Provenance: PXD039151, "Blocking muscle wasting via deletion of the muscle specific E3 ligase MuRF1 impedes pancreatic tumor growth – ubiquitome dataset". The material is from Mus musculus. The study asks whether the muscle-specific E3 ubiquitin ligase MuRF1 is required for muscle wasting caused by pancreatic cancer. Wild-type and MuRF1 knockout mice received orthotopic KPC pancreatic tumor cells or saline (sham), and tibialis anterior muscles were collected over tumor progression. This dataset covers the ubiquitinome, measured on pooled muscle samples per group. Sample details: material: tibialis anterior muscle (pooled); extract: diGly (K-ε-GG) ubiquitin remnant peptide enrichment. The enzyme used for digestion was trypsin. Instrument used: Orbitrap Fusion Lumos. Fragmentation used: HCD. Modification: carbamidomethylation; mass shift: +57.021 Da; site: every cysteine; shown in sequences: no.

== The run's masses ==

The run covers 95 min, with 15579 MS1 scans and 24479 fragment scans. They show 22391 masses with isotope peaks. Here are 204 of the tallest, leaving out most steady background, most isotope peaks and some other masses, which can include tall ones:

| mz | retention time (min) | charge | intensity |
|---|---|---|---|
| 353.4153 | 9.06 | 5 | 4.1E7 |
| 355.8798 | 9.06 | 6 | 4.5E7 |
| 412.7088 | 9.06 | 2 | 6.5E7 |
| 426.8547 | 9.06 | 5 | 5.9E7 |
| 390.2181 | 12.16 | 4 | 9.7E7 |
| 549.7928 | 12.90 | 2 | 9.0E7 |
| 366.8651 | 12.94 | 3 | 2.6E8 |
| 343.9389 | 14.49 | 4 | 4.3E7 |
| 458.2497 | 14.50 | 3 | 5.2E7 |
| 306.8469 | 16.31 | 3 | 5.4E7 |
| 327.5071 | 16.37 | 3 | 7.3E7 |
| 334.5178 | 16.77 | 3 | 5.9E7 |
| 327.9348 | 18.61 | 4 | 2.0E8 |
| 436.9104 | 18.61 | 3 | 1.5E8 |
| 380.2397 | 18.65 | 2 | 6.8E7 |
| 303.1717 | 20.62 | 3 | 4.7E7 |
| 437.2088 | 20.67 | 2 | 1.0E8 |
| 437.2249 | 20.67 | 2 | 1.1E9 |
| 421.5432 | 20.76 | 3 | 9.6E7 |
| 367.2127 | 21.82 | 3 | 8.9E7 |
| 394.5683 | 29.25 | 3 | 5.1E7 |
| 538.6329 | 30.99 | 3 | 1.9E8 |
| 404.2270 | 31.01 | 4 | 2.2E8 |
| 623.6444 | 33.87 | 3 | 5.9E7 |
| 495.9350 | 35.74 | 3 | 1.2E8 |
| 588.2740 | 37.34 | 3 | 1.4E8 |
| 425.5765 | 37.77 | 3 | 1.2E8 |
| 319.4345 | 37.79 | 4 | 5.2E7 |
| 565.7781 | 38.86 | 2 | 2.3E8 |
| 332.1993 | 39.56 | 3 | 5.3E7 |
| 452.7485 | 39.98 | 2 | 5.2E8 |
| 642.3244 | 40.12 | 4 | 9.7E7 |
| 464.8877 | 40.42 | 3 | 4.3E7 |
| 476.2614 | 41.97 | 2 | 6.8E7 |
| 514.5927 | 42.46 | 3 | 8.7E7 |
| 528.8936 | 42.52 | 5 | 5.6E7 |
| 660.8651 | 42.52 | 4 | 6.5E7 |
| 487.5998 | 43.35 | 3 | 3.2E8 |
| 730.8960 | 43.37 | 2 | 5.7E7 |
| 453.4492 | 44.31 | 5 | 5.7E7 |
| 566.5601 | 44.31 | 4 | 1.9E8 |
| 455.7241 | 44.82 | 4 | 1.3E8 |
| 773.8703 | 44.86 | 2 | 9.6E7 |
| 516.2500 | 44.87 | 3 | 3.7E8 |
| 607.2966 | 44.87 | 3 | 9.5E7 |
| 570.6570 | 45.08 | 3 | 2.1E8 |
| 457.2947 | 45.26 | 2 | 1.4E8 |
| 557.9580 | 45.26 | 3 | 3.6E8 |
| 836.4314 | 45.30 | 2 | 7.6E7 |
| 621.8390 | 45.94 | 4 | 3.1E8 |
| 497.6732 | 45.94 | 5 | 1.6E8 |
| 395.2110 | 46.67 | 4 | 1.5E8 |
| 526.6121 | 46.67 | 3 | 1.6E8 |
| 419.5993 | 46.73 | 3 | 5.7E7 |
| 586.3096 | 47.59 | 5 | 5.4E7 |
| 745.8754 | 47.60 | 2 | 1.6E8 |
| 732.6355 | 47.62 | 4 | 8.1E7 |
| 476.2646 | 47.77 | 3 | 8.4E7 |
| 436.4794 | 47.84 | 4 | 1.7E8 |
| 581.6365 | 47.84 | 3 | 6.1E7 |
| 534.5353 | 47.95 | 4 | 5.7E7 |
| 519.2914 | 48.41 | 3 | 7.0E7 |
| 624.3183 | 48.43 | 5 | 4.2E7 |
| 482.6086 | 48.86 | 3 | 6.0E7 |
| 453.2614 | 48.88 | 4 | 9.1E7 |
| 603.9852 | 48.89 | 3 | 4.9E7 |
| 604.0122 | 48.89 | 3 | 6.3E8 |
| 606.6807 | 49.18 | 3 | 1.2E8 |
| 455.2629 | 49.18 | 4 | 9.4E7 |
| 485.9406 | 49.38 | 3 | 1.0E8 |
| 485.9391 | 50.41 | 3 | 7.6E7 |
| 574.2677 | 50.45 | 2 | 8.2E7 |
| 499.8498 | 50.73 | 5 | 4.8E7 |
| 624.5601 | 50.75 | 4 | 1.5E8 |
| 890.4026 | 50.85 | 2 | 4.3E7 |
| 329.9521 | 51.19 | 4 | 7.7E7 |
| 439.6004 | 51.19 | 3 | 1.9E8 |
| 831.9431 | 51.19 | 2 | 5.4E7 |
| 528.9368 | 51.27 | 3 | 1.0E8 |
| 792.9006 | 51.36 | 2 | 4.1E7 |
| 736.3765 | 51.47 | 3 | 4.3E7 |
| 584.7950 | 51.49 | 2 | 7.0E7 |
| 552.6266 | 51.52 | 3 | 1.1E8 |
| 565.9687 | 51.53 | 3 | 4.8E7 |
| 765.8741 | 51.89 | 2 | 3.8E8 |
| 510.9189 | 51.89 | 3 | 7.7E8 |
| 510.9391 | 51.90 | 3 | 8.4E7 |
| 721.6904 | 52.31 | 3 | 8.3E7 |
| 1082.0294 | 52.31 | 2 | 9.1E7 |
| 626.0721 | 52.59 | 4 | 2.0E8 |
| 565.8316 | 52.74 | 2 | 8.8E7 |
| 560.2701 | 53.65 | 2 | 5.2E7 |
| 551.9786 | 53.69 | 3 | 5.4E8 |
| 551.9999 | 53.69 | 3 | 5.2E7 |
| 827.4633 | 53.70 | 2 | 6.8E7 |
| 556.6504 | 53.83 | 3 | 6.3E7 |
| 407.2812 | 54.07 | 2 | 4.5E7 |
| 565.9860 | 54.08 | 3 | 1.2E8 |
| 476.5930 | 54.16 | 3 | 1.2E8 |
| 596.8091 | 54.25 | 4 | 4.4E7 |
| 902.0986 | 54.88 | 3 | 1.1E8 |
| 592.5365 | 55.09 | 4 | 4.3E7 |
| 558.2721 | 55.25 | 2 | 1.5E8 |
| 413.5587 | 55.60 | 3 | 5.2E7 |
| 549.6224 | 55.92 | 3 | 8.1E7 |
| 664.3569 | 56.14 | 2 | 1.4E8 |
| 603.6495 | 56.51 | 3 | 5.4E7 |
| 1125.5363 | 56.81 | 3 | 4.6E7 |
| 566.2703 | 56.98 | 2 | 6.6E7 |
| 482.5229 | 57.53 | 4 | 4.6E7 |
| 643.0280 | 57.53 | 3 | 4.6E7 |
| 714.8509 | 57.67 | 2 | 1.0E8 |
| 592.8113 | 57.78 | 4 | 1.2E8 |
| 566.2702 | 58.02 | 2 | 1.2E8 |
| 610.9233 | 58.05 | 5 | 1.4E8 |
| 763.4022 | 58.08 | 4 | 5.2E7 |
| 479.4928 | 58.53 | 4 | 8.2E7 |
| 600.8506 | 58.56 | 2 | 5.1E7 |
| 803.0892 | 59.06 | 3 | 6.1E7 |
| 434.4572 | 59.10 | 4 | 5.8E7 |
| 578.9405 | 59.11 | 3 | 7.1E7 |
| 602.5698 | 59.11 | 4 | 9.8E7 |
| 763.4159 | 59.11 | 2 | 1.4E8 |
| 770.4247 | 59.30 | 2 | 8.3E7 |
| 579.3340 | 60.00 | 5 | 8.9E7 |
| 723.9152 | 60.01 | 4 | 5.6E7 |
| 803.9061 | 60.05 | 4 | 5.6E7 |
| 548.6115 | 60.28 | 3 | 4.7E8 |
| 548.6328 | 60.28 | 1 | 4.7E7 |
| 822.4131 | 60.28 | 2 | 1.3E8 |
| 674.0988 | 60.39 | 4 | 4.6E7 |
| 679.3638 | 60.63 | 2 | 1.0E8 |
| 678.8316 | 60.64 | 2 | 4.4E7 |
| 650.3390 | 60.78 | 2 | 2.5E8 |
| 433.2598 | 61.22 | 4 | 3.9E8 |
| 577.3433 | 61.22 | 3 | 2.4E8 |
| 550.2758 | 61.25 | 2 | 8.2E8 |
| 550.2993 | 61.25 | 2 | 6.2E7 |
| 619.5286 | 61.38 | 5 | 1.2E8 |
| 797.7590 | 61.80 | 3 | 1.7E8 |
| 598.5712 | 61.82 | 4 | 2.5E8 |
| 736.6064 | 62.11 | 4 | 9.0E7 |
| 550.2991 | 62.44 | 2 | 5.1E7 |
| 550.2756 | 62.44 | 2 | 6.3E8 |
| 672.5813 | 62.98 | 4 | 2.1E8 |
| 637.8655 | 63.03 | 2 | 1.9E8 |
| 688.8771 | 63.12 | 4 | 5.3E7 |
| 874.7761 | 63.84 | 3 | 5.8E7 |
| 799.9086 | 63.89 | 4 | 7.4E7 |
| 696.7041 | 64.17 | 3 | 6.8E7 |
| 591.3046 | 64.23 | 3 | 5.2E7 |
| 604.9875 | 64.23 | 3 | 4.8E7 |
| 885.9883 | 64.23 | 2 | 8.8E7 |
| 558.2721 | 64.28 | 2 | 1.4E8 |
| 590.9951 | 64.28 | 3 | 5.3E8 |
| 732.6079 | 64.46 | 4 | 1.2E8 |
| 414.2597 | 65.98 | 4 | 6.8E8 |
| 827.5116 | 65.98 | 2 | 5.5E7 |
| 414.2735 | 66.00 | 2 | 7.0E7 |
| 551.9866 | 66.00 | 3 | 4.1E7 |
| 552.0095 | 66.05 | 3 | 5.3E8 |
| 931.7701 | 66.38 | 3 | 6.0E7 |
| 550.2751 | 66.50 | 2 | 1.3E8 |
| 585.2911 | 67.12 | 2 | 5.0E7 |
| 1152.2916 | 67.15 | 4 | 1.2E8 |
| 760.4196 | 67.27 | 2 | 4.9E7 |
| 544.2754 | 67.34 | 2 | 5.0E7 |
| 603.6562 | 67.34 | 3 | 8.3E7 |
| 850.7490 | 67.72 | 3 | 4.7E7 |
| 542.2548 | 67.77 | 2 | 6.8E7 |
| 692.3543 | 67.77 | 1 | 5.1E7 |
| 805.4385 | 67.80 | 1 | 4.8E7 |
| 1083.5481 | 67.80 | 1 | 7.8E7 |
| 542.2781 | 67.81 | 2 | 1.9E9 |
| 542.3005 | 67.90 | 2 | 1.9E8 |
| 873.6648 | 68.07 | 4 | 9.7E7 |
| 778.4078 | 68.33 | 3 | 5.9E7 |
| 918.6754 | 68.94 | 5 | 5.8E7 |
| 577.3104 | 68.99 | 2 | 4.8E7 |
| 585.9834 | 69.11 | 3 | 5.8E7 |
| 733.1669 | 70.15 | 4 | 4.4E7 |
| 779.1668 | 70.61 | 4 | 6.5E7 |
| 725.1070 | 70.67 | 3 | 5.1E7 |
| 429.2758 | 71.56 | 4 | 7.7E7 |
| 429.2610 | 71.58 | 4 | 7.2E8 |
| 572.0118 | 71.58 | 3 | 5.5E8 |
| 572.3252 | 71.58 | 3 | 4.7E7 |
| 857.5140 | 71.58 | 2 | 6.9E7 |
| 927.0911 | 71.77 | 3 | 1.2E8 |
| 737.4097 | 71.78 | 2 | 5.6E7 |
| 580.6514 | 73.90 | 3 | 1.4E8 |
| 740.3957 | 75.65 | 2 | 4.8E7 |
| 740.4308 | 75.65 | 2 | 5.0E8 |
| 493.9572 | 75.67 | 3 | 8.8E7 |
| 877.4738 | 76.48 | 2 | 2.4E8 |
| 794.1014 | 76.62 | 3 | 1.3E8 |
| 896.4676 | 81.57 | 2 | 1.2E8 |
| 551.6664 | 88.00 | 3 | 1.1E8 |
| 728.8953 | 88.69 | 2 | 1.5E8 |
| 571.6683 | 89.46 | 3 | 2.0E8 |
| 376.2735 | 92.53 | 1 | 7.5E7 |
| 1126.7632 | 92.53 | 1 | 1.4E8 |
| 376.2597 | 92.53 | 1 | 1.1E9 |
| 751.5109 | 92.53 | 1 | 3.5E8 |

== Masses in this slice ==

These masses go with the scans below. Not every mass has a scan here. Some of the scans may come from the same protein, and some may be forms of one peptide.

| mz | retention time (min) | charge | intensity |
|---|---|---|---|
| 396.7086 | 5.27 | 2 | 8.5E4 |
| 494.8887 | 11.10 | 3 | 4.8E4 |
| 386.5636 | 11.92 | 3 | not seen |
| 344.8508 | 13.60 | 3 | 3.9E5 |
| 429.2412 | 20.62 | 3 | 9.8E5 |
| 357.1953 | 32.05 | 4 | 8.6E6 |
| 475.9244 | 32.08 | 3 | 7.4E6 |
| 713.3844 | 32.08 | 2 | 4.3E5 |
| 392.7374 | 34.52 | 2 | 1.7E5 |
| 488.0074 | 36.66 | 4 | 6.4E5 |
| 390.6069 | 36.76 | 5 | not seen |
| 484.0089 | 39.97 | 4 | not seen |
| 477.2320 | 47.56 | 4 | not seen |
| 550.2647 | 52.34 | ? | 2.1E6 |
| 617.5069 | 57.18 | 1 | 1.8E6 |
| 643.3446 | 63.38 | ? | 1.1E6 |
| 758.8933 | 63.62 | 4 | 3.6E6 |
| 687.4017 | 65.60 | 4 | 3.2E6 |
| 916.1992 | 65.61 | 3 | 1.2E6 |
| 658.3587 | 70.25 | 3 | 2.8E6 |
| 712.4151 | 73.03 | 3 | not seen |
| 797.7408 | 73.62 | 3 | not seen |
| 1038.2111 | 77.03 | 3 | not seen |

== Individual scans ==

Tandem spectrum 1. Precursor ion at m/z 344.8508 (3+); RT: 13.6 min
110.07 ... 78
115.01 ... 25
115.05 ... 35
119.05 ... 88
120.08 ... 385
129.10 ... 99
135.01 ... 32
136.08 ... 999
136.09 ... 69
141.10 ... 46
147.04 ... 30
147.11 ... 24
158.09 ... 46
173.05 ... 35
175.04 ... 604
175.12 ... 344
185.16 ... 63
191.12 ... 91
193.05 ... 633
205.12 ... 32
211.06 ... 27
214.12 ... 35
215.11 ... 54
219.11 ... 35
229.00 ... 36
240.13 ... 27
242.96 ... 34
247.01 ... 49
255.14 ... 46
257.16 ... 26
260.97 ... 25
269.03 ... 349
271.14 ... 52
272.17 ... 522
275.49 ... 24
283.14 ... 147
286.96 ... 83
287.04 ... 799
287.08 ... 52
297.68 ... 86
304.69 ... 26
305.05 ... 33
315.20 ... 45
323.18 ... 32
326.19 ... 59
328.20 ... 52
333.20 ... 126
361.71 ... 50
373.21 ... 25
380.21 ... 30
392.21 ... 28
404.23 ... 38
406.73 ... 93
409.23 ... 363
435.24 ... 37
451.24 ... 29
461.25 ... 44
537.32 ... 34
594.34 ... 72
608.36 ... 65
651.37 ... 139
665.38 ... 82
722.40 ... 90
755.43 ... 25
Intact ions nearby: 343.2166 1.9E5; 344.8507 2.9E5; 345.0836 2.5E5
Interpreted peaks: {"175.12": "y1+ +R", "272.17": "y2+ +P", "409.23": "y3+ +H", "205.12": "y3++", "651.37": "y4+ +K(gg)", "326.19": "y4++", "722.40": "y5+ +A", "361.71": "y5++", "435.24": "y6++ +F", "158.09": "y1-NH3+", "255.14": "y2-NH3+", "392.21": "y3-NH3+", "283.14": "a2+", "191.12": "int(FA-CO)", "219.11": "int(FA)", "451.24": "int(AK(gg)H)", "461.25": "int(FAK(gg))", "110.07": "imm(H)", "120.08": "imm(F)", "136.08": "imm(Y)"}
Shortlist: {"YFAK(gg)HPR": 0.99}
From: Dystrophin (Dmd, P11531)

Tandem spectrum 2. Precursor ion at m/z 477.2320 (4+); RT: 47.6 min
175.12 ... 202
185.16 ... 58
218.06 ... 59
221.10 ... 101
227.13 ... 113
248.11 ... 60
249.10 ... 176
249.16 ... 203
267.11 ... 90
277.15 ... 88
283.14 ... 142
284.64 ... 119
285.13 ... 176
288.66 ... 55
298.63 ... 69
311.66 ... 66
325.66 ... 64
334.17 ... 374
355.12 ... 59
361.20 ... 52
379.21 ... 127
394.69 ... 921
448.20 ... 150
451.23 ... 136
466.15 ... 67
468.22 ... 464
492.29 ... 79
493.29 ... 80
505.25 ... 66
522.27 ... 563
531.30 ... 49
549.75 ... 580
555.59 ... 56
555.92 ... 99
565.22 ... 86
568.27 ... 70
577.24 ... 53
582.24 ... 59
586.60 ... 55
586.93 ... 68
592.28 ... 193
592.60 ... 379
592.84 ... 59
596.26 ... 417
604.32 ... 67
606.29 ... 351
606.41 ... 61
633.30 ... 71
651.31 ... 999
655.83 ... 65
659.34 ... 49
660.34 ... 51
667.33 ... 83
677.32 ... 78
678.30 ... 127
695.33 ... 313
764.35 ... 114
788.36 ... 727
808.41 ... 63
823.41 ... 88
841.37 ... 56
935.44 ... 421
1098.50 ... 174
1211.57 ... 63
Interpreted peaks: {"175.12": "y1+ +R", "451.23": "y3+ +FE", "522.27": "y4+ +A", "651.31": "y5+ +E", "788.36": "y6+ +H", "394.69": "y6++", "935.44": "y7+ +F", "468.22": "y7++", "1098.50": "y8+ +Y", "549.75": "y8++", "1211.57": "y9+ +L", "606.29": "y9++", "655.83": "y10++ +V", "764.35": "y12++ +GC", "555.59": "y13+++ +H", "379.21": "b3+ +LQH", "596.26": "b5+ +GC", "298.63": "b5++", "695.33": "b6+ +V", "808.41": "b7+ +L", "633.30": "y5-H2O+", "361.20": "b3-H2O+", "677.32": "b6-H2O+", "678.30": "b6-NH3+", "568.27": "a5+", "667.33": "a6+", "218.06": "int(GC)", "249.10": "int(HE-H2O)", "249.16": "int(LY-CO)", "267.11": "int(HE)", "277.15": "int(LY)", "285.13": "int(FH)", "355.12": "int(HGC)", "448.20": "int(YFH)", "577.24": "int(YFHE)", "555.92": "y13+++ M+1"}
Shortlist: {"LQHGCVLYFHEAFER": 0.99}
From: Striated muscle-specific serine/threonine-protein kinase (Speg, Q62407)

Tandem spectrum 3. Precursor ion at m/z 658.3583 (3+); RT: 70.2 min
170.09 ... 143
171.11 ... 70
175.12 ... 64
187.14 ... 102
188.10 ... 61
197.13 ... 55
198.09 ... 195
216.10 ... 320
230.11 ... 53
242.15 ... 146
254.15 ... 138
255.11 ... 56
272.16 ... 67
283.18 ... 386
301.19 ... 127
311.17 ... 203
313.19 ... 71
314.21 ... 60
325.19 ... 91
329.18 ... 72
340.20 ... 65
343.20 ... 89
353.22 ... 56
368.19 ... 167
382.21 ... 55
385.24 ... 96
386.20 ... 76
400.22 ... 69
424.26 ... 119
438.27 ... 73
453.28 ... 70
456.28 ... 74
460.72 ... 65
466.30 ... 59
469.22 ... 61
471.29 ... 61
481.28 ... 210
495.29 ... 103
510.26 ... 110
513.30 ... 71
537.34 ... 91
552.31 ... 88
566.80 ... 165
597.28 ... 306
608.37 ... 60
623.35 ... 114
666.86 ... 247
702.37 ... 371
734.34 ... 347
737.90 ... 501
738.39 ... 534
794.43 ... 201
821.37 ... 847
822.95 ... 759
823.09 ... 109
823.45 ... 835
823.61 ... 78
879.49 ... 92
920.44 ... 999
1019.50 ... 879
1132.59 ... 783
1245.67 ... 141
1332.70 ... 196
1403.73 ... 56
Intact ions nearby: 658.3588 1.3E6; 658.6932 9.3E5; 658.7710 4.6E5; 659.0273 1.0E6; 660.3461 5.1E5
Interpreted peaks: {"175.12": "y1+ +R", "469.22": "y3+ +YM", "597.28": "y5+ +GA", "734.34": "y6+ +H", "821.37": "y7+ +S", "920.44": "y8+ +V", "460.72": "y8++", "1019.50": "y9+ +V", "510.26": "y9++", "1132.59": "y10+ +L", "566.80": "y10++", "1245.67": "y11+ +I", "623.35": "y11++", "1332.70": "y12+ +S", "666.86": "y12++", "1403.73": "y13+ +A", "702.37": "y13++", "737.90": "y14++ +A", "794.43": "y15++ +L", "822.95": "y16++ +G", "879.49": "y17++ +L", "216.10": "b3+ +GGT", "329.18": "b4+ +L", "386.20": "b5+ +G", "198.09": "b3-H2O+", "311.17": "b4-H2O+", "368.19": "b5-H2O+", "481.28": "b6-H2O+", "552.31": "b7-H2O+", "188.10": "a3+", "301.19": "a4+", "171.11": "int(LG)", "230.11": "int(AAS)", "242.15": "int(GLA)", "254.15": "int(GTL-H2O)", "272.16": "int(GTL)", "313.19": "int(GLAA)", "314.21": "int(SIL)", "343.20": "int(LAAS)", "385.24": "int(TLGL)", "738.39": "y14++ M+1", "823.45": "y16++ M+1"}
Shortlist: {"GGTLGLAASILVVSHGAYMR": 0.99}
From: Fructose-2,6-bisphosphatase TIGAR (Tigar, Q8BZA9)

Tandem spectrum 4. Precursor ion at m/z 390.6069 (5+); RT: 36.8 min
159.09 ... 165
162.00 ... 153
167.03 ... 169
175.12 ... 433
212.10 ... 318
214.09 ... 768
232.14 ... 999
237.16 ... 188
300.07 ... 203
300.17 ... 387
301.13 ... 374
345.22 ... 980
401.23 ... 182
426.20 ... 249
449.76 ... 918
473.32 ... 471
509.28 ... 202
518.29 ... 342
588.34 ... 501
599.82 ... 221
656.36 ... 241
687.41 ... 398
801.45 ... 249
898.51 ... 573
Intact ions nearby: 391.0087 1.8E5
Interpreted peaks: {"175.12": "y1+ +R", "232.14": "y2+ +G", "345.22": "y3+ +L", "473.32": "y4+ +K", "237.16": "y4++", "588.34": "y5+ +D", "687.41": "y6+ +V", "801.45": "y7+ +N", "401.23": "y7++", "898.51": "y8+ +P", "449.76": "y8++", "300.17": "y8+++", "518.29": "y9++ +H", "599.82": "y10++ +Y", "656.36": "y11++ +I", "509.28": "y9-H2O++", "212.10": "int(PN)", "301.13": "int(YH)", "426.20": "int(PNVD)"}
Shortlist: {"FM(ox)TK(gg)IYHPNVDKLGR": 0.99}
From: Ubiquitin-conjugating enzyme E2 N (Ube2n, P61089)

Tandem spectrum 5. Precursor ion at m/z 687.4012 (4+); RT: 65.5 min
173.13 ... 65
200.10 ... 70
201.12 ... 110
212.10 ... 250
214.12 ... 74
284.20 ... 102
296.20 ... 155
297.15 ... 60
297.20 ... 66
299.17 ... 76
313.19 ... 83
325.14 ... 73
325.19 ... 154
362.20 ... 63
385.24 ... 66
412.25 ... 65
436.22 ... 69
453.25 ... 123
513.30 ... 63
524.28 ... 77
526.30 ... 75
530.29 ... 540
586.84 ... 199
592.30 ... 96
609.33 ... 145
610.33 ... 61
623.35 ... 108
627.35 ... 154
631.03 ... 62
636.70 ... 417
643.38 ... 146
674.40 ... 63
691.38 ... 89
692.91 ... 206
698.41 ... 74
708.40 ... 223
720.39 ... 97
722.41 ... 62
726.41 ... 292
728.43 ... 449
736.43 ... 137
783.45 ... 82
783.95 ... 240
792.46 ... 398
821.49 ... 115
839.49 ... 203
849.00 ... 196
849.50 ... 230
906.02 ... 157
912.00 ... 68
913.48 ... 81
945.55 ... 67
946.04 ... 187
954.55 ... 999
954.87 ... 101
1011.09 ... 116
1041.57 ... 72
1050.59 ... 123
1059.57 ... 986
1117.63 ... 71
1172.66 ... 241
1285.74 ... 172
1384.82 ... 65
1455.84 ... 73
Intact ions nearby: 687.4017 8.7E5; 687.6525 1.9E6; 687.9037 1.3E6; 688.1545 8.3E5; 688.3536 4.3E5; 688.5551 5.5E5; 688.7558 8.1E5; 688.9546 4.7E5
Interpreted peaks: {"362.20": "y3+ +SQK", "592.30": "y5+ +TE", "720.39": "y6+ +K", "1059.57": "y8+ +PK(gg)", "530.29": "y8++", "1172.66": "y9+ +L", "586.84": "y9++", "1285.74": "y10+ +L", "643.38": "y10++", "1384.82": "y11+ +V", "692.91": "y11++", "1455.84": "y12+ +A", "728.43": "y12++", "792.46": "y13++ +Q", "849.00": "y14++ +I", "906.02": "y15++ +N", "954.55": "y16++ +P", "636.70": "y16+++", "1011.09": "y17++ +L", "674.40": "y17+++", "1117.63": "y20++ +GGV", "849.50": "y23+++ +IAQ", "201.12": "b2+ +VT", "385.24": "b4+ +IA", "513.30": "b5+ +Q", "627.35": "b7+ +GG", "726.41": "b8+ +V", "839.49": "b9+ +L", "1050.59": "b11+ +PN", "1041.57": "y8-H2O+", "783.45": "y13-H2O++", "783.95": "y13-NH3++", "945.55": "y16-H2O++", "946.04": "y16-NH3++", "296.20": "b3-H2O+", "609.33": "b7-H2O+", "610.33": "b7-NH3+", "708.40": "b8-H2O+", "821.49": "b9-H2O+", "173.13": "a2+", "200.10": "int(AQ)", "212.10": "int(PN)", "214.12": "int(GGV)", "284.20": "int(AVL)", "299.17": "int(QAV)", "313.19": "int(IAQ)", "325.19": "int(LPN)", "412.25": "int(IQAV)", "453.25": "int(PNIQ)", "524.28": "int(PNIQA)", "623.35": "int(PNIQAV)"}
Shortlist: {"VTIAQGGVLPNIQAVLLPK(gg)KTESQK": 0.90, "VTIAQGGVLPNIQAVLLPKK(gg)TESQK": 0.10}
The peaks do not settle the modification site.
From: Histone H2A.J (H2aj, Q8R1M2)

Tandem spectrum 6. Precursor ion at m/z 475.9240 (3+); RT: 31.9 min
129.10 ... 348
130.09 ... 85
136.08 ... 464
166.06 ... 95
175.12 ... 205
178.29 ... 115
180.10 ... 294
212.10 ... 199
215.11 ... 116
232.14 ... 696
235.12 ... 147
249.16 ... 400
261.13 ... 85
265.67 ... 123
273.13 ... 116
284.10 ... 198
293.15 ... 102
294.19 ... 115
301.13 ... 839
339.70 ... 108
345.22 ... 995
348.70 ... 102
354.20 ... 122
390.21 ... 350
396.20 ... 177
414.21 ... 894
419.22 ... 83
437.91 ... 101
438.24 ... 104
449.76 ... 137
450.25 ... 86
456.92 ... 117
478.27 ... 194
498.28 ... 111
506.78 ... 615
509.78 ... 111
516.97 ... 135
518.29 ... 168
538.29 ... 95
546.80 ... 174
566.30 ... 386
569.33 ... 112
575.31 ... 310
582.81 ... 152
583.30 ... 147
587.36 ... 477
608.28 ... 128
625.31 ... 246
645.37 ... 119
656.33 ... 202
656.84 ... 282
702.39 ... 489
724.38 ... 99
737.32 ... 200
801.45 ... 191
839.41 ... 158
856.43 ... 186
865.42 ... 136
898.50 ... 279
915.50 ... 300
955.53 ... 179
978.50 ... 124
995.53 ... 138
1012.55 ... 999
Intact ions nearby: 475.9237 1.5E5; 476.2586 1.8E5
Against scan 4, this peptide measures about 523.25 Da lighter. The peaks in common include scan 4's y1+, y2+ and y3+.
Interpreted peaks: {"175.12": "y1+ +R", "232.14": "y2+ +G", "345.22": "y3+ +L", "587.36": "y4+ +K(gg)", "294.19": "y4++", "702.39": "y5+ +D", "801.45": "y6+ +V", "915.50": "y7+ +N", "1012.55": "y8+ +P", "506.78": "y8++", "575.31": "y9++ +H", "656.84": "y10++ +Y", "414.21": "b3+ +IYH", "625.31": "b5+ +PN", "724.38": "b6+ +V", "839.41": "b7+ +D", "215.11": "y2-NH3+", "995.53": "y8-NH3+", "566.30": "y9-H2O++", "396.20": "b3-H2O+", "608.28": "b5-NH3+", "249.16": "a2+", "212.10": "int(PN)", "235.12": "int(HP)", "273.13": "int(YH-CO)", "301.13": "int(YH)", "136.08": "imm(Y)"}
Shortlist: {"IYHPNVDK(gg)LGR": 0.99}
From: Ubiquitin-conjugating enzyme E2 N (Ube2n, P61089)

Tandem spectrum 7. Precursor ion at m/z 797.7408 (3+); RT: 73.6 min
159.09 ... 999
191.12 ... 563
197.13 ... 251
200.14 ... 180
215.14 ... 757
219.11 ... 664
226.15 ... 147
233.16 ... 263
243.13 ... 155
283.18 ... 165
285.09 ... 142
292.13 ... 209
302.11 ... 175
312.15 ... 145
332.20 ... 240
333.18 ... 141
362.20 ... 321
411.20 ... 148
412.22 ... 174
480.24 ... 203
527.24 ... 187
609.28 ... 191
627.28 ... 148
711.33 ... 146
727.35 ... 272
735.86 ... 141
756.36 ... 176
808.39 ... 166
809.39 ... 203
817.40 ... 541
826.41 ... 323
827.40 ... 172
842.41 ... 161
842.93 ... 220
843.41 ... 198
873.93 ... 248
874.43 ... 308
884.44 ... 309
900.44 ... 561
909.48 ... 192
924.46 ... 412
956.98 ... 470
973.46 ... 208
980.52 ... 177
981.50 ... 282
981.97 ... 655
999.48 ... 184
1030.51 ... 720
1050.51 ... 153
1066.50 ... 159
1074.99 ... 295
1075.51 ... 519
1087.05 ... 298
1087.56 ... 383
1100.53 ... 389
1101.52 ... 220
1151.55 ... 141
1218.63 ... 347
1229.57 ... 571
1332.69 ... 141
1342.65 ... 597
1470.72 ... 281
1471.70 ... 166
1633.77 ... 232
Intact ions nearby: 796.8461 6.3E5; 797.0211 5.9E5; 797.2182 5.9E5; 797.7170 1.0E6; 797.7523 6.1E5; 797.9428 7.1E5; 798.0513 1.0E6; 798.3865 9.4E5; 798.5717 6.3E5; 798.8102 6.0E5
Interpreted peaks: {"362.20": "y3+ +SQK", "909.48": "y7+", "980.52": "y8+ +A", "1218.63": "y10+ +TH", "842.93": "y14++", "900.44": "y15++ +D", "956.98": "y16++ +I", "1030.51": "y17++ +F", "1087.05": "y18++ +I", "219.11": "b2+ +AF", "332.20": "b3+ +I", "1100.53": "y9-NH3+", "191.12": "a2+", "159.09": "imm(W)"}
Shortlist: {"AFIFIDESHITHAFTWLSQK": 0.90}
From: Murinoglobulin-1 (Mug1, P28665)
Likely interfering peptide: ELWDTLYQLETDKFEFGEK [z=3] - b2+ 243.13, y3+ 333.18, y4+ 480.24, y7+ 884.44, y8+ 999.48, y11+ 1342.65, y13+ 1633.77

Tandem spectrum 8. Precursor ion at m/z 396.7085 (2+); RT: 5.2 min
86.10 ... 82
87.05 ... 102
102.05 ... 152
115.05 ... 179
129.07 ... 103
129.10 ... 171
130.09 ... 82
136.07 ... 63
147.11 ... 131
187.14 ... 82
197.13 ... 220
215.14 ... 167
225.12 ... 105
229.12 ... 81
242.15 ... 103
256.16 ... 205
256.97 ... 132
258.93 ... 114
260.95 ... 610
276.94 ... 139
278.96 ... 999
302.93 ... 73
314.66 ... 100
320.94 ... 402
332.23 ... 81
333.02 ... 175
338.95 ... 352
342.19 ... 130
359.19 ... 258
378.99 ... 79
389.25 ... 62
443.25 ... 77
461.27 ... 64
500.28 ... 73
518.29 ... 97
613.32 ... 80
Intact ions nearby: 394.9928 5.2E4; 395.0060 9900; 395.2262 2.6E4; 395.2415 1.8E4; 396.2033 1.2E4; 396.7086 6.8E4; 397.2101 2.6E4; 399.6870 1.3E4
Interpreted peaks: no ion series assigned
Shortlist: no peptide assigned

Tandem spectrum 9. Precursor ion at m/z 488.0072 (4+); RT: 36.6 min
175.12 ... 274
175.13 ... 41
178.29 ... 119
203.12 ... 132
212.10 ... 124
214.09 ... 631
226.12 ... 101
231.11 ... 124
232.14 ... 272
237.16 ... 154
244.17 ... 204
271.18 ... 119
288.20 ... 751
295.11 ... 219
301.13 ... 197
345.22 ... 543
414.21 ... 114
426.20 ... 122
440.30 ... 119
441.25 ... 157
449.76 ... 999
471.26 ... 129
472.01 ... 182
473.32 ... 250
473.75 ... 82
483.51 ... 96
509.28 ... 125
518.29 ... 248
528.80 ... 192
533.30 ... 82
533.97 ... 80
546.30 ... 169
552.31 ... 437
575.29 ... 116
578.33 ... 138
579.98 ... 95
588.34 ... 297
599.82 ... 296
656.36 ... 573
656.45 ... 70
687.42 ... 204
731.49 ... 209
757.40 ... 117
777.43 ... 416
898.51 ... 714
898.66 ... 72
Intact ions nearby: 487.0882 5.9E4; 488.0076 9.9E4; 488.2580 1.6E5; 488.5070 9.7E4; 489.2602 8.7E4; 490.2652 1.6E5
Same neutral mass as scan 4, at another charge and at about the same time. Shared peaks include scan 4's y4++, y5+, y6+, y8+, y8++, y9++, y10++ and y11++.
Interpreted peaks: {"175.12": "y1+ +R", "232.14": "y2+ +G", "345.22": "y3+ +L", "473.32": "y4+ +K", "237.16": "y4++", "588.34": "y5+ +D", "687.42": "y6+ +V", "898.51": "y8+ +PN", "449.76": "y8++", "518.29": "y9++ +H", "599.82": "y10++ +Y", "656.36": "y11++ +I", "777.43": "y12++ +K(gg)", "552.31": "y13+++ +T", "295.11": "b2+ +FM(ox)", "441.25": "y8-NH3++", "509.28": "y9-H2O++", "231.11": "b2-CH4SO+", "472.01": "parent-CH4SO++++", "483.51": "parent-H2O++++", "212.10": "int(PN)", "301.13": "int(YH)", "414.21": "int(IYH)", "426.20": "int(PNVD)"}
Shortlist: {"FM(ox)TK(gg)IYHPNVDKLGR": 0.99}
From: Ubiquitin-conjugating enzyme E2 N (Ube2n, P61089)

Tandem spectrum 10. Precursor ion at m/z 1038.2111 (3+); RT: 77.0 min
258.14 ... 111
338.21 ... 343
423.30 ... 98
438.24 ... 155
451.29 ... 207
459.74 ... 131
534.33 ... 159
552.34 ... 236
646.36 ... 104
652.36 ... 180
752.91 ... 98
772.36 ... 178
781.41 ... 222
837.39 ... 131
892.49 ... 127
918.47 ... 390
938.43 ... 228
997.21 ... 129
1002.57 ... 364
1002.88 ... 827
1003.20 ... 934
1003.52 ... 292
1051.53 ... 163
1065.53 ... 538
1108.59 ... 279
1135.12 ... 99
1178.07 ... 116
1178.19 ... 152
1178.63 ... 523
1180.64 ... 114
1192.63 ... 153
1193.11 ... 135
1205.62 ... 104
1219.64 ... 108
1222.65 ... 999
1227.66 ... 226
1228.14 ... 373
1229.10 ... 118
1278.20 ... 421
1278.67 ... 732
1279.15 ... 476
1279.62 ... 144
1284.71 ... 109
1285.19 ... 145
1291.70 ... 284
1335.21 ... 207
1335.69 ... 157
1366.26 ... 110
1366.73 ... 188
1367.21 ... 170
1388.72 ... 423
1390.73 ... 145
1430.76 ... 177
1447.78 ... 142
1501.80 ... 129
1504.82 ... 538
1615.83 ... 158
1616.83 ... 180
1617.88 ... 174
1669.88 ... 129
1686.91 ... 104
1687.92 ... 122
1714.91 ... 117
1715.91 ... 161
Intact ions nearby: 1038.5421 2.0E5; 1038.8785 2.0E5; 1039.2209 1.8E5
Interpreted peaks: no ion series assigned
Shortlist: unknown

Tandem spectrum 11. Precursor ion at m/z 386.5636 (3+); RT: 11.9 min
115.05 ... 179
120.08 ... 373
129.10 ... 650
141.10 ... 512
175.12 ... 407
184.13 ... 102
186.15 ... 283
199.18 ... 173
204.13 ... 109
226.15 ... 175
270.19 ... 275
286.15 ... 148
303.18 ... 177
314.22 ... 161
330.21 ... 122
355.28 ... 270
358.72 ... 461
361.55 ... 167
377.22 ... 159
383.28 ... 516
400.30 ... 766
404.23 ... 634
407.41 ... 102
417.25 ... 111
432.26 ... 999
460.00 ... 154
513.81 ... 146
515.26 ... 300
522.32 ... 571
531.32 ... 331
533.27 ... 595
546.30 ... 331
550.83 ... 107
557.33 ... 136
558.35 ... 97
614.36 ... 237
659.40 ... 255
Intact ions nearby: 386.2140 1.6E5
Interpreted peaks: {"175.12": "y1+ +R", "303.18": "y2+ +Q", "404.23": "y3+ +T", "533.27": "y4+ +E", "270.19": "b2+ +RI", "383.28": "b3+ +I", "286.15": "y2-NH3+", "515.26": "y4-H2O+", "355.28": "a3+"}
Shortlist: {"RIIK(gg)ETQR": 0.99}
From: Ubiquitin-conjugating enzyme E2 N (Ube2n, P61089)

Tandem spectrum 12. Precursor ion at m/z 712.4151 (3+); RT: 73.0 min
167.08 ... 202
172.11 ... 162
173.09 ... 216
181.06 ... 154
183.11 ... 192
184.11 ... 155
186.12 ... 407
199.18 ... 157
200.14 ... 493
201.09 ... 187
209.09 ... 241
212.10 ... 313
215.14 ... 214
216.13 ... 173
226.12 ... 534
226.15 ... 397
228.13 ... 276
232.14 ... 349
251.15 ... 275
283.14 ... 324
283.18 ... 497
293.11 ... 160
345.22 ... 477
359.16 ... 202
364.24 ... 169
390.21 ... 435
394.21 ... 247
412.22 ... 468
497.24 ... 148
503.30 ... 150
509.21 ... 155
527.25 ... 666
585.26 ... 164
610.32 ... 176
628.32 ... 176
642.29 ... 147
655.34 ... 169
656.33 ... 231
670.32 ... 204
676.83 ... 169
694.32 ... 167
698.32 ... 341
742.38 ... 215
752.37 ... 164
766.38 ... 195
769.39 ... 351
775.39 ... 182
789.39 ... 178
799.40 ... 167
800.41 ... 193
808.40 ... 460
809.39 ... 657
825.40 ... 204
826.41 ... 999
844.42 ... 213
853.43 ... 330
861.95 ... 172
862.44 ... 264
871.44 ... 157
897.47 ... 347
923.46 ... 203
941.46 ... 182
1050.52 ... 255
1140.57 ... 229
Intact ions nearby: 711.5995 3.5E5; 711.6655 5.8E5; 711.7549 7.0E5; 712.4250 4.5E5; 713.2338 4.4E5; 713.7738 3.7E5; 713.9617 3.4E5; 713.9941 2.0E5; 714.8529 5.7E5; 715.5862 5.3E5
Interpreted peaks: no ion series assigned
Shortlist: none found

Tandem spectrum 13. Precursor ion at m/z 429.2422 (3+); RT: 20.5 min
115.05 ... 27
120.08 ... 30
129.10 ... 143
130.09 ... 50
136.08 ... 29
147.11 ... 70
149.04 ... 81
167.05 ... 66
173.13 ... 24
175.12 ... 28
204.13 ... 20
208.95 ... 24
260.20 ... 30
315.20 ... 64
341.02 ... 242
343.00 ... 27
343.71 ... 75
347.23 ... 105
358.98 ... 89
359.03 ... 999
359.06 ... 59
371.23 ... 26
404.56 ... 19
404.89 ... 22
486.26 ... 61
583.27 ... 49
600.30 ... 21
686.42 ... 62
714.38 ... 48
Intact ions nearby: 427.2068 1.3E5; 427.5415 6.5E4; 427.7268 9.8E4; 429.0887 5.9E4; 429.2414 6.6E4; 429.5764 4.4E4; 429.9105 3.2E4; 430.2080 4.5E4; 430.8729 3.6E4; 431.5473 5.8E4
Interpreted peaks: {"147.11": "y1+ +K", "260.20": "y2+ +L", "347.23": "y3+ +S", "686.42": "y5+ +PK(gg)", "343.71": "y5++", "371.23": "b3+ +KLE", "486.26": "b4+ +D", "600.30": "b5+ +N", "129.10": "y1-H2O+", "130.09": "y1-NH3+", "583.27": "b5-NH3+"}
Shortlist: {"KLEDNPK(gg)SLK": 0.99}
From: Elongation factor 1-alpha 2 (Eef1a2, P62631)

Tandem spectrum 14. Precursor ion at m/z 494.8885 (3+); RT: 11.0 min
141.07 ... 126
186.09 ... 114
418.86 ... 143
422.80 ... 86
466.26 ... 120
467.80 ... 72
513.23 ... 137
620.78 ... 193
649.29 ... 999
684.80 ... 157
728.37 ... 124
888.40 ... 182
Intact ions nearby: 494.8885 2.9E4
Interpreted peaks: {"728.37": "y7+", "888.40": "y8+ +C", "513.23": "y9++ +H", "620.78": "y12++ +GGT", "649.29": "y13++ +G", "684.80": "y14++ +A", "186.09": "b3+ +GGA"}
Shortlist: {"GGAGGGTHCSSPQGPR": 0.90}
From: START domain-containing protein 10 (Stard10, Q66JR2)

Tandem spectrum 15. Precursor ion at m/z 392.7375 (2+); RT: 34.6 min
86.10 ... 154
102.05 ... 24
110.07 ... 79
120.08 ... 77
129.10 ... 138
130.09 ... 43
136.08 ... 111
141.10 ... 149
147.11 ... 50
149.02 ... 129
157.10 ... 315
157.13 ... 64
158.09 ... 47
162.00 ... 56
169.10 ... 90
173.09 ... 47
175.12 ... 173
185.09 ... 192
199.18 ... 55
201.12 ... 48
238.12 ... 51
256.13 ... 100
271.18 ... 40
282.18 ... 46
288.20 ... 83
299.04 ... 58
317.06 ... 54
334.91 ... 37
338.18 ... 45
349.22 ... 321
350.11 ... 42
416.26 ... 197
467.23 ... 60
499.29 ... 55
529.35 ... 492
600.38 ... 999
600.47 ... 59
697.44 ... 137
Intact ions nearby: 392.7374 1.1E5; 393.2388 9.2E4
Interpreted peaks: {"175.12": "y1+ +R", "288.20": "y2+ +I", "416.26": "y3+ +Q", "529.35": "y4+ +L", "600.38": "y5+ +A", "697.44": "y6+ +P", "349.22": "y6++", "185.09": "b2+ +SP", "256.13": "b3+ +A", "158.09": "y1-NH3+", "271.18": "y2-NH3+", "238.12": "b3-H2O+", "157.10": "a2+", "141.10": "int(PA-CO)", "169.10": "int(PA)", "282.18": "int(PAL)", "86.10": "imm(L/I)"}
Shortlist: {"SPALQIR": 0.98}
From: Ubiquitin-conjugating enzyme E2 N (Ube2n, P61089) (or a close relative)

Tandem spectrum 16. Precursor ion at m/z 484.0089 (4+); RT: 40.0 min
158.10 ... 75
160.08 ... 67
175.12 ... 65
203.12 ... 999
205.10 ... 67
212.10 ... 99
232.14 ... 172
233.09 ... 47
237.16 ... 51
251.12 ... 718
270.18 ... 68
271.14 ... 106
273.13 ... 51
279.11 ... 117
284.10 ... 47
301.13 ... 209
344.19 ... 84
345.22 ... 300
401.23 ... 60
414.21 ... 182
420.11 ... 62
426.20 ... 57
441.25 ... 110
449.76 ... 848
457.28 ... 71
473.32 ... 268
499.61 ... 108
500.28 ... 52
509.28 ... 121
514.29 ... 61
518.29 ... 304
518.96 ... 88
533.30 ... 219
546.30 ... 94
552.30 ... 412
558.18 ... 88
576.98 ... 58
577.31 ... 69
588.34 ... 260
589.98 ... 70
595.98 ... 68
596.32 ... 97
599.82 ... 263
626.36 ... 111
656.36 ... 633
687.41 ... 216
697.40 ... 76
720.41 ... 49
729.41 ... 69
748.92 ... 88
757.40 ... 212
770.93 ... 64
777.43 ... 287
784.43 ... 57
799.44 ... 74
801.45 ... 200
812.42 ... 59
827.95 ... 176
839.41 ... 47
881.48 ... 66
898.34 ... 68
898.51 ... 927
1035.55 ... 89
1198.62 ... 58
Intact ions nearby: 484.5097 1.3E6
Relative to scan 4, this peptide measures about 15.99 Da lighter. The peaks in common include scan 4's y6+, y7+, y7++, y8+, y8++, y9++, y10++ and y11++.
Interpreted peaks: {"175.12": "y1+ +R", "232.14": "y2+ +G", "345.22": "y3+ +L", "473.32": "y4+ +K", "237.16": "y4++", "588.34": "y5+ +D", "687.41": "y6+ +V", "801.45": "y7+ +N", "401.23": "y7++", "898.51": "y8+ +P", "449.76": "y8++", "518.29": "y9++ +H", "1198.62": "y10+ +Y", "599.82": "y10++", "656.36": "y11++ +I", "777.43": "y12++ +K(gg)", "827.95": "y13++ +T", "552.30": "y13+++", "595.98": "y14+++ +M", "279.11": "b2+ +FM", "784.43": "y7-NH3+", "881.48": "y8-NH3+", "441.25": "y8-NH3++", "509.28": "y9-H2O++", "251.12": "a2+", "205.10": "int(MT-CO)", "212.10": "int(PN)", "233.09": "int(MT)", "273.13": "int(YH-CO)", "301.13": "int(YH)", "344.19": "int(TK(gg))", "414.21": "int(IYH)", "426.20": "int(PNVD)", "457.28": "int(TK(gg)I)", "596.32": "y14+++ M+1"}
Shortlist: {"FMTK(gg)IYHPNVDKLGR": 0.99}
From: Ubiquitin-conjugating enzyme E2 N (Ube2n, P61089)

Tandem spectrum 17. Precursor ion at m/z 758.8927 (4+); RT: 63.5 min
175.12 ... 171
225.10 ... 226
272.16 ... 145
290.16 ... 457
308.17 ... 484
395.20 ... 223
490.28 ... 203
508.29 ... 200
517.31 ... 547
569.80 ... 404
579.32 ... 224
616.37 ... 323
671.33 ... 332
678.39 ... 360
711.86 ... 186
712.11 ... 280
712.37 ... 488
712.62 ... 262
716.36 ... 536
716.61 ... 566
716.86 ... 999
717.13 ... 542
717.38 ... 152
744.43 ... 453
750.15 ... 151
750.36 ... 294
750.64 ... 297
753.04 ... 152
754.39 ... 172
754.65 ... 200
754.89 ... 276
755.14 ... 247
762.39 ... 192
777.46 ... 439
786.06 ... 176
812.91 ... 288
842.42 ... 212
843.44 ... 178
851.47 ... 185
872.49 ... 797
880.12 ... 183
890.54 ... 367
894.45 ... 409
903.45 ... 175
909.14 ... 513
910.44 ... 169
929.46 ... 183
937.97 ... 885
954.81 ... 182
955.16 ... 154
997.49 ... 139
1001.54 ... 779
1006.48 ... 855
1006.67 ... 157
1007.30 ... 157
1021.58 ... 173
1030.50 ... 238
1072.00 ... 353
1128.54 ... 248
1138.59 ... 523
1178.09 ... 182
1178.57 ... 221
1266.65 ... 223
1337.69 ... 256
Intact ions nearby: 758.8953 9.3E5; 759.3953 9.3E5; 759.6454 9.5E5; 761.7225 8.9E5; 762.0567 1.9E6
Interpreted peaks: {"175.12": "y1+ +R", "517.31": "y5+", "616.37": "y6+ +V", "744.43": "y7+ +Q", "872.49": "y8+ +Q", "1001.54": "y9+ +E", "1138.59": "y10+ +H", "569.80": "y10++", "1266.65": "y11+ +Q", "1337.69": "y12+ +A", "762.39": "y13++ +W", "812.91": "y14++ +T", "894.45": "y15++ +Y", "937.97": "y16++ +S", "1006.48": "y17++ +H", "671.33": "y17+++", "1072.00": "y18++ +M", "1128.54": "y19++ +L", "1178.09": "y20++ +V", "842.42": "y22+++ +AV", "880.12": "y23+++ +L", "909.14": "y24+++ +S", "954.81": "y25+++ +H", "716.36": "y25++++", "308.17": "b3+ +GIH", "395.20": "b4+ +S", "508.29": "b5+ +L", "579.32": "b6+ +A", "290.16": "b6++", "678.39": "b7+ +V", "777.46": "b8+ +V", "890.54": "b9+ +L", "1021.58": "b10+ +M", "929.46": "y16-NH3++", "997.49": "y17-H2O++", "490.28": "b5-H2O+", "754.39": "parent-H2O++++", "754.65": "parent-NH3++++", "225.10": "int(HS)", "272.16": "int(SLA)", "716.61": "y25++++ M+1", "716.86": "y25++++ M+2", "754.89": "parent-NH3++++ M+1"}
Shortlist: {"GIHSLAVVLMHSYTWAQHEQQVGTLAR": 0.99}
From: 5-oxoprolinase (Oplah, Q8K010)

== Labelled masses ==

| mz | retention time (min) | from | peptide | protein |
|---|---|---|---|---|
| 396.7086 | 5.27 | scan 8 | unlabelled | - |
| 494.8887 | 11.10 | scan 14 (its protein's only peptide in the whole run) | GGAGGGTHCSSPQGPR | Stard10 (rests on one peptide) |
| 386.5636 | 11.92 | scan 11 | RIIK(gg)ETQR | Ube2n |
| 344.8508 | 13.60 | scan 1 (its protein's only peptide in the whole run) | YFAK(gg)HPR | Dmd (rests on one peptide) |
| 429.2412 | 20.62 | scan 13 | KLEDNPK(gg)SLK | Eef1a2 |
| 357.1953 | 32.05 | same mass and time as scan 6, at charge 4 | IYHPNVDK(gg)LGR | Ube2n |
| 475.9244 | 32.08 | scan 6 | IYHPNVDK(gg)LGR | Ube2n |
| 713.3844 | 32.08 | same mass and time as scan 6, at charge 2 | IYHPNVDK(gg)LGR | Ube2n |
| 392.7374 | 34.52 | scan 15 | SPALQIR | Ube2n (or a close relative) |
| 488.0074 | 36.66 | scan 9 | FM(ox)TK(gg)IYHPNVDKLGR | Ube2n |
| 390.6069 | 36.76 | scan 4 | FM(ox)TK(gg)IYHPNVDKLGR | Ube2n |
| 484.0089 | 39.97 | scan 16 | FMTK(gg)IYHPNVDKLGR | Ube2n |
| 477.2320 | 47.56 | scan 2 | LQHGCVLYFHEAFER | Speg |
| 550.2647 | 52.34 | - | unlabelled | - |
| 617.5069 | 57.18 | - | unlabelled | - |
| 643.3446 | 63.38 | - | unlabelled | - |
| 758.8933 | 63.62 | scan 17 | GIHSLAVVLMHSYTWAQHEQQVGTLAR | Oplah |
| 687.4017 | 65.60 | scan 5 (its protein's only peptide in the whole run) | VTIAQGGVLPNIQAVLLPK(gg)KTESQK (site uncertain) | H2aj (rests on one peptide) |
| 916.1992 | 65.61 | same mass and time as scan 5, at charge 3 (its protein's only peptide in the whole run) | VTIAQGGVLPNIQAVLLPK(gg)KTESQK (site uncertain) | H2aj (rests on one peptide) |
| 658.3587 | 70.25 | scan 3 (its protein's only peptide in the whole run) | GGTLGLAASILVVSHGAYMR | Tigar (rests on one peptide) |
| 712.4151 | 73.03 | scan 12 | unlabelled | - |
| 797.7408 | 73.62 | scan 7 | AFIFIDESHITHAFTWLSQK | Mug1 |
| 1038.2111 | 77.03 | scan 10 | unlabelled | - |

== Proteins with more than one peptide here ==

- Scans 4, 6, 9, 11, 15 and 16: 4 peptides of Ubiquitin-conjugating enzyme E2 N (Ube2n, P61089). These scans cover residues 7-14, 71-85 and 96-102 of its 152 residues. 1 of the peptides could also come from a close relative.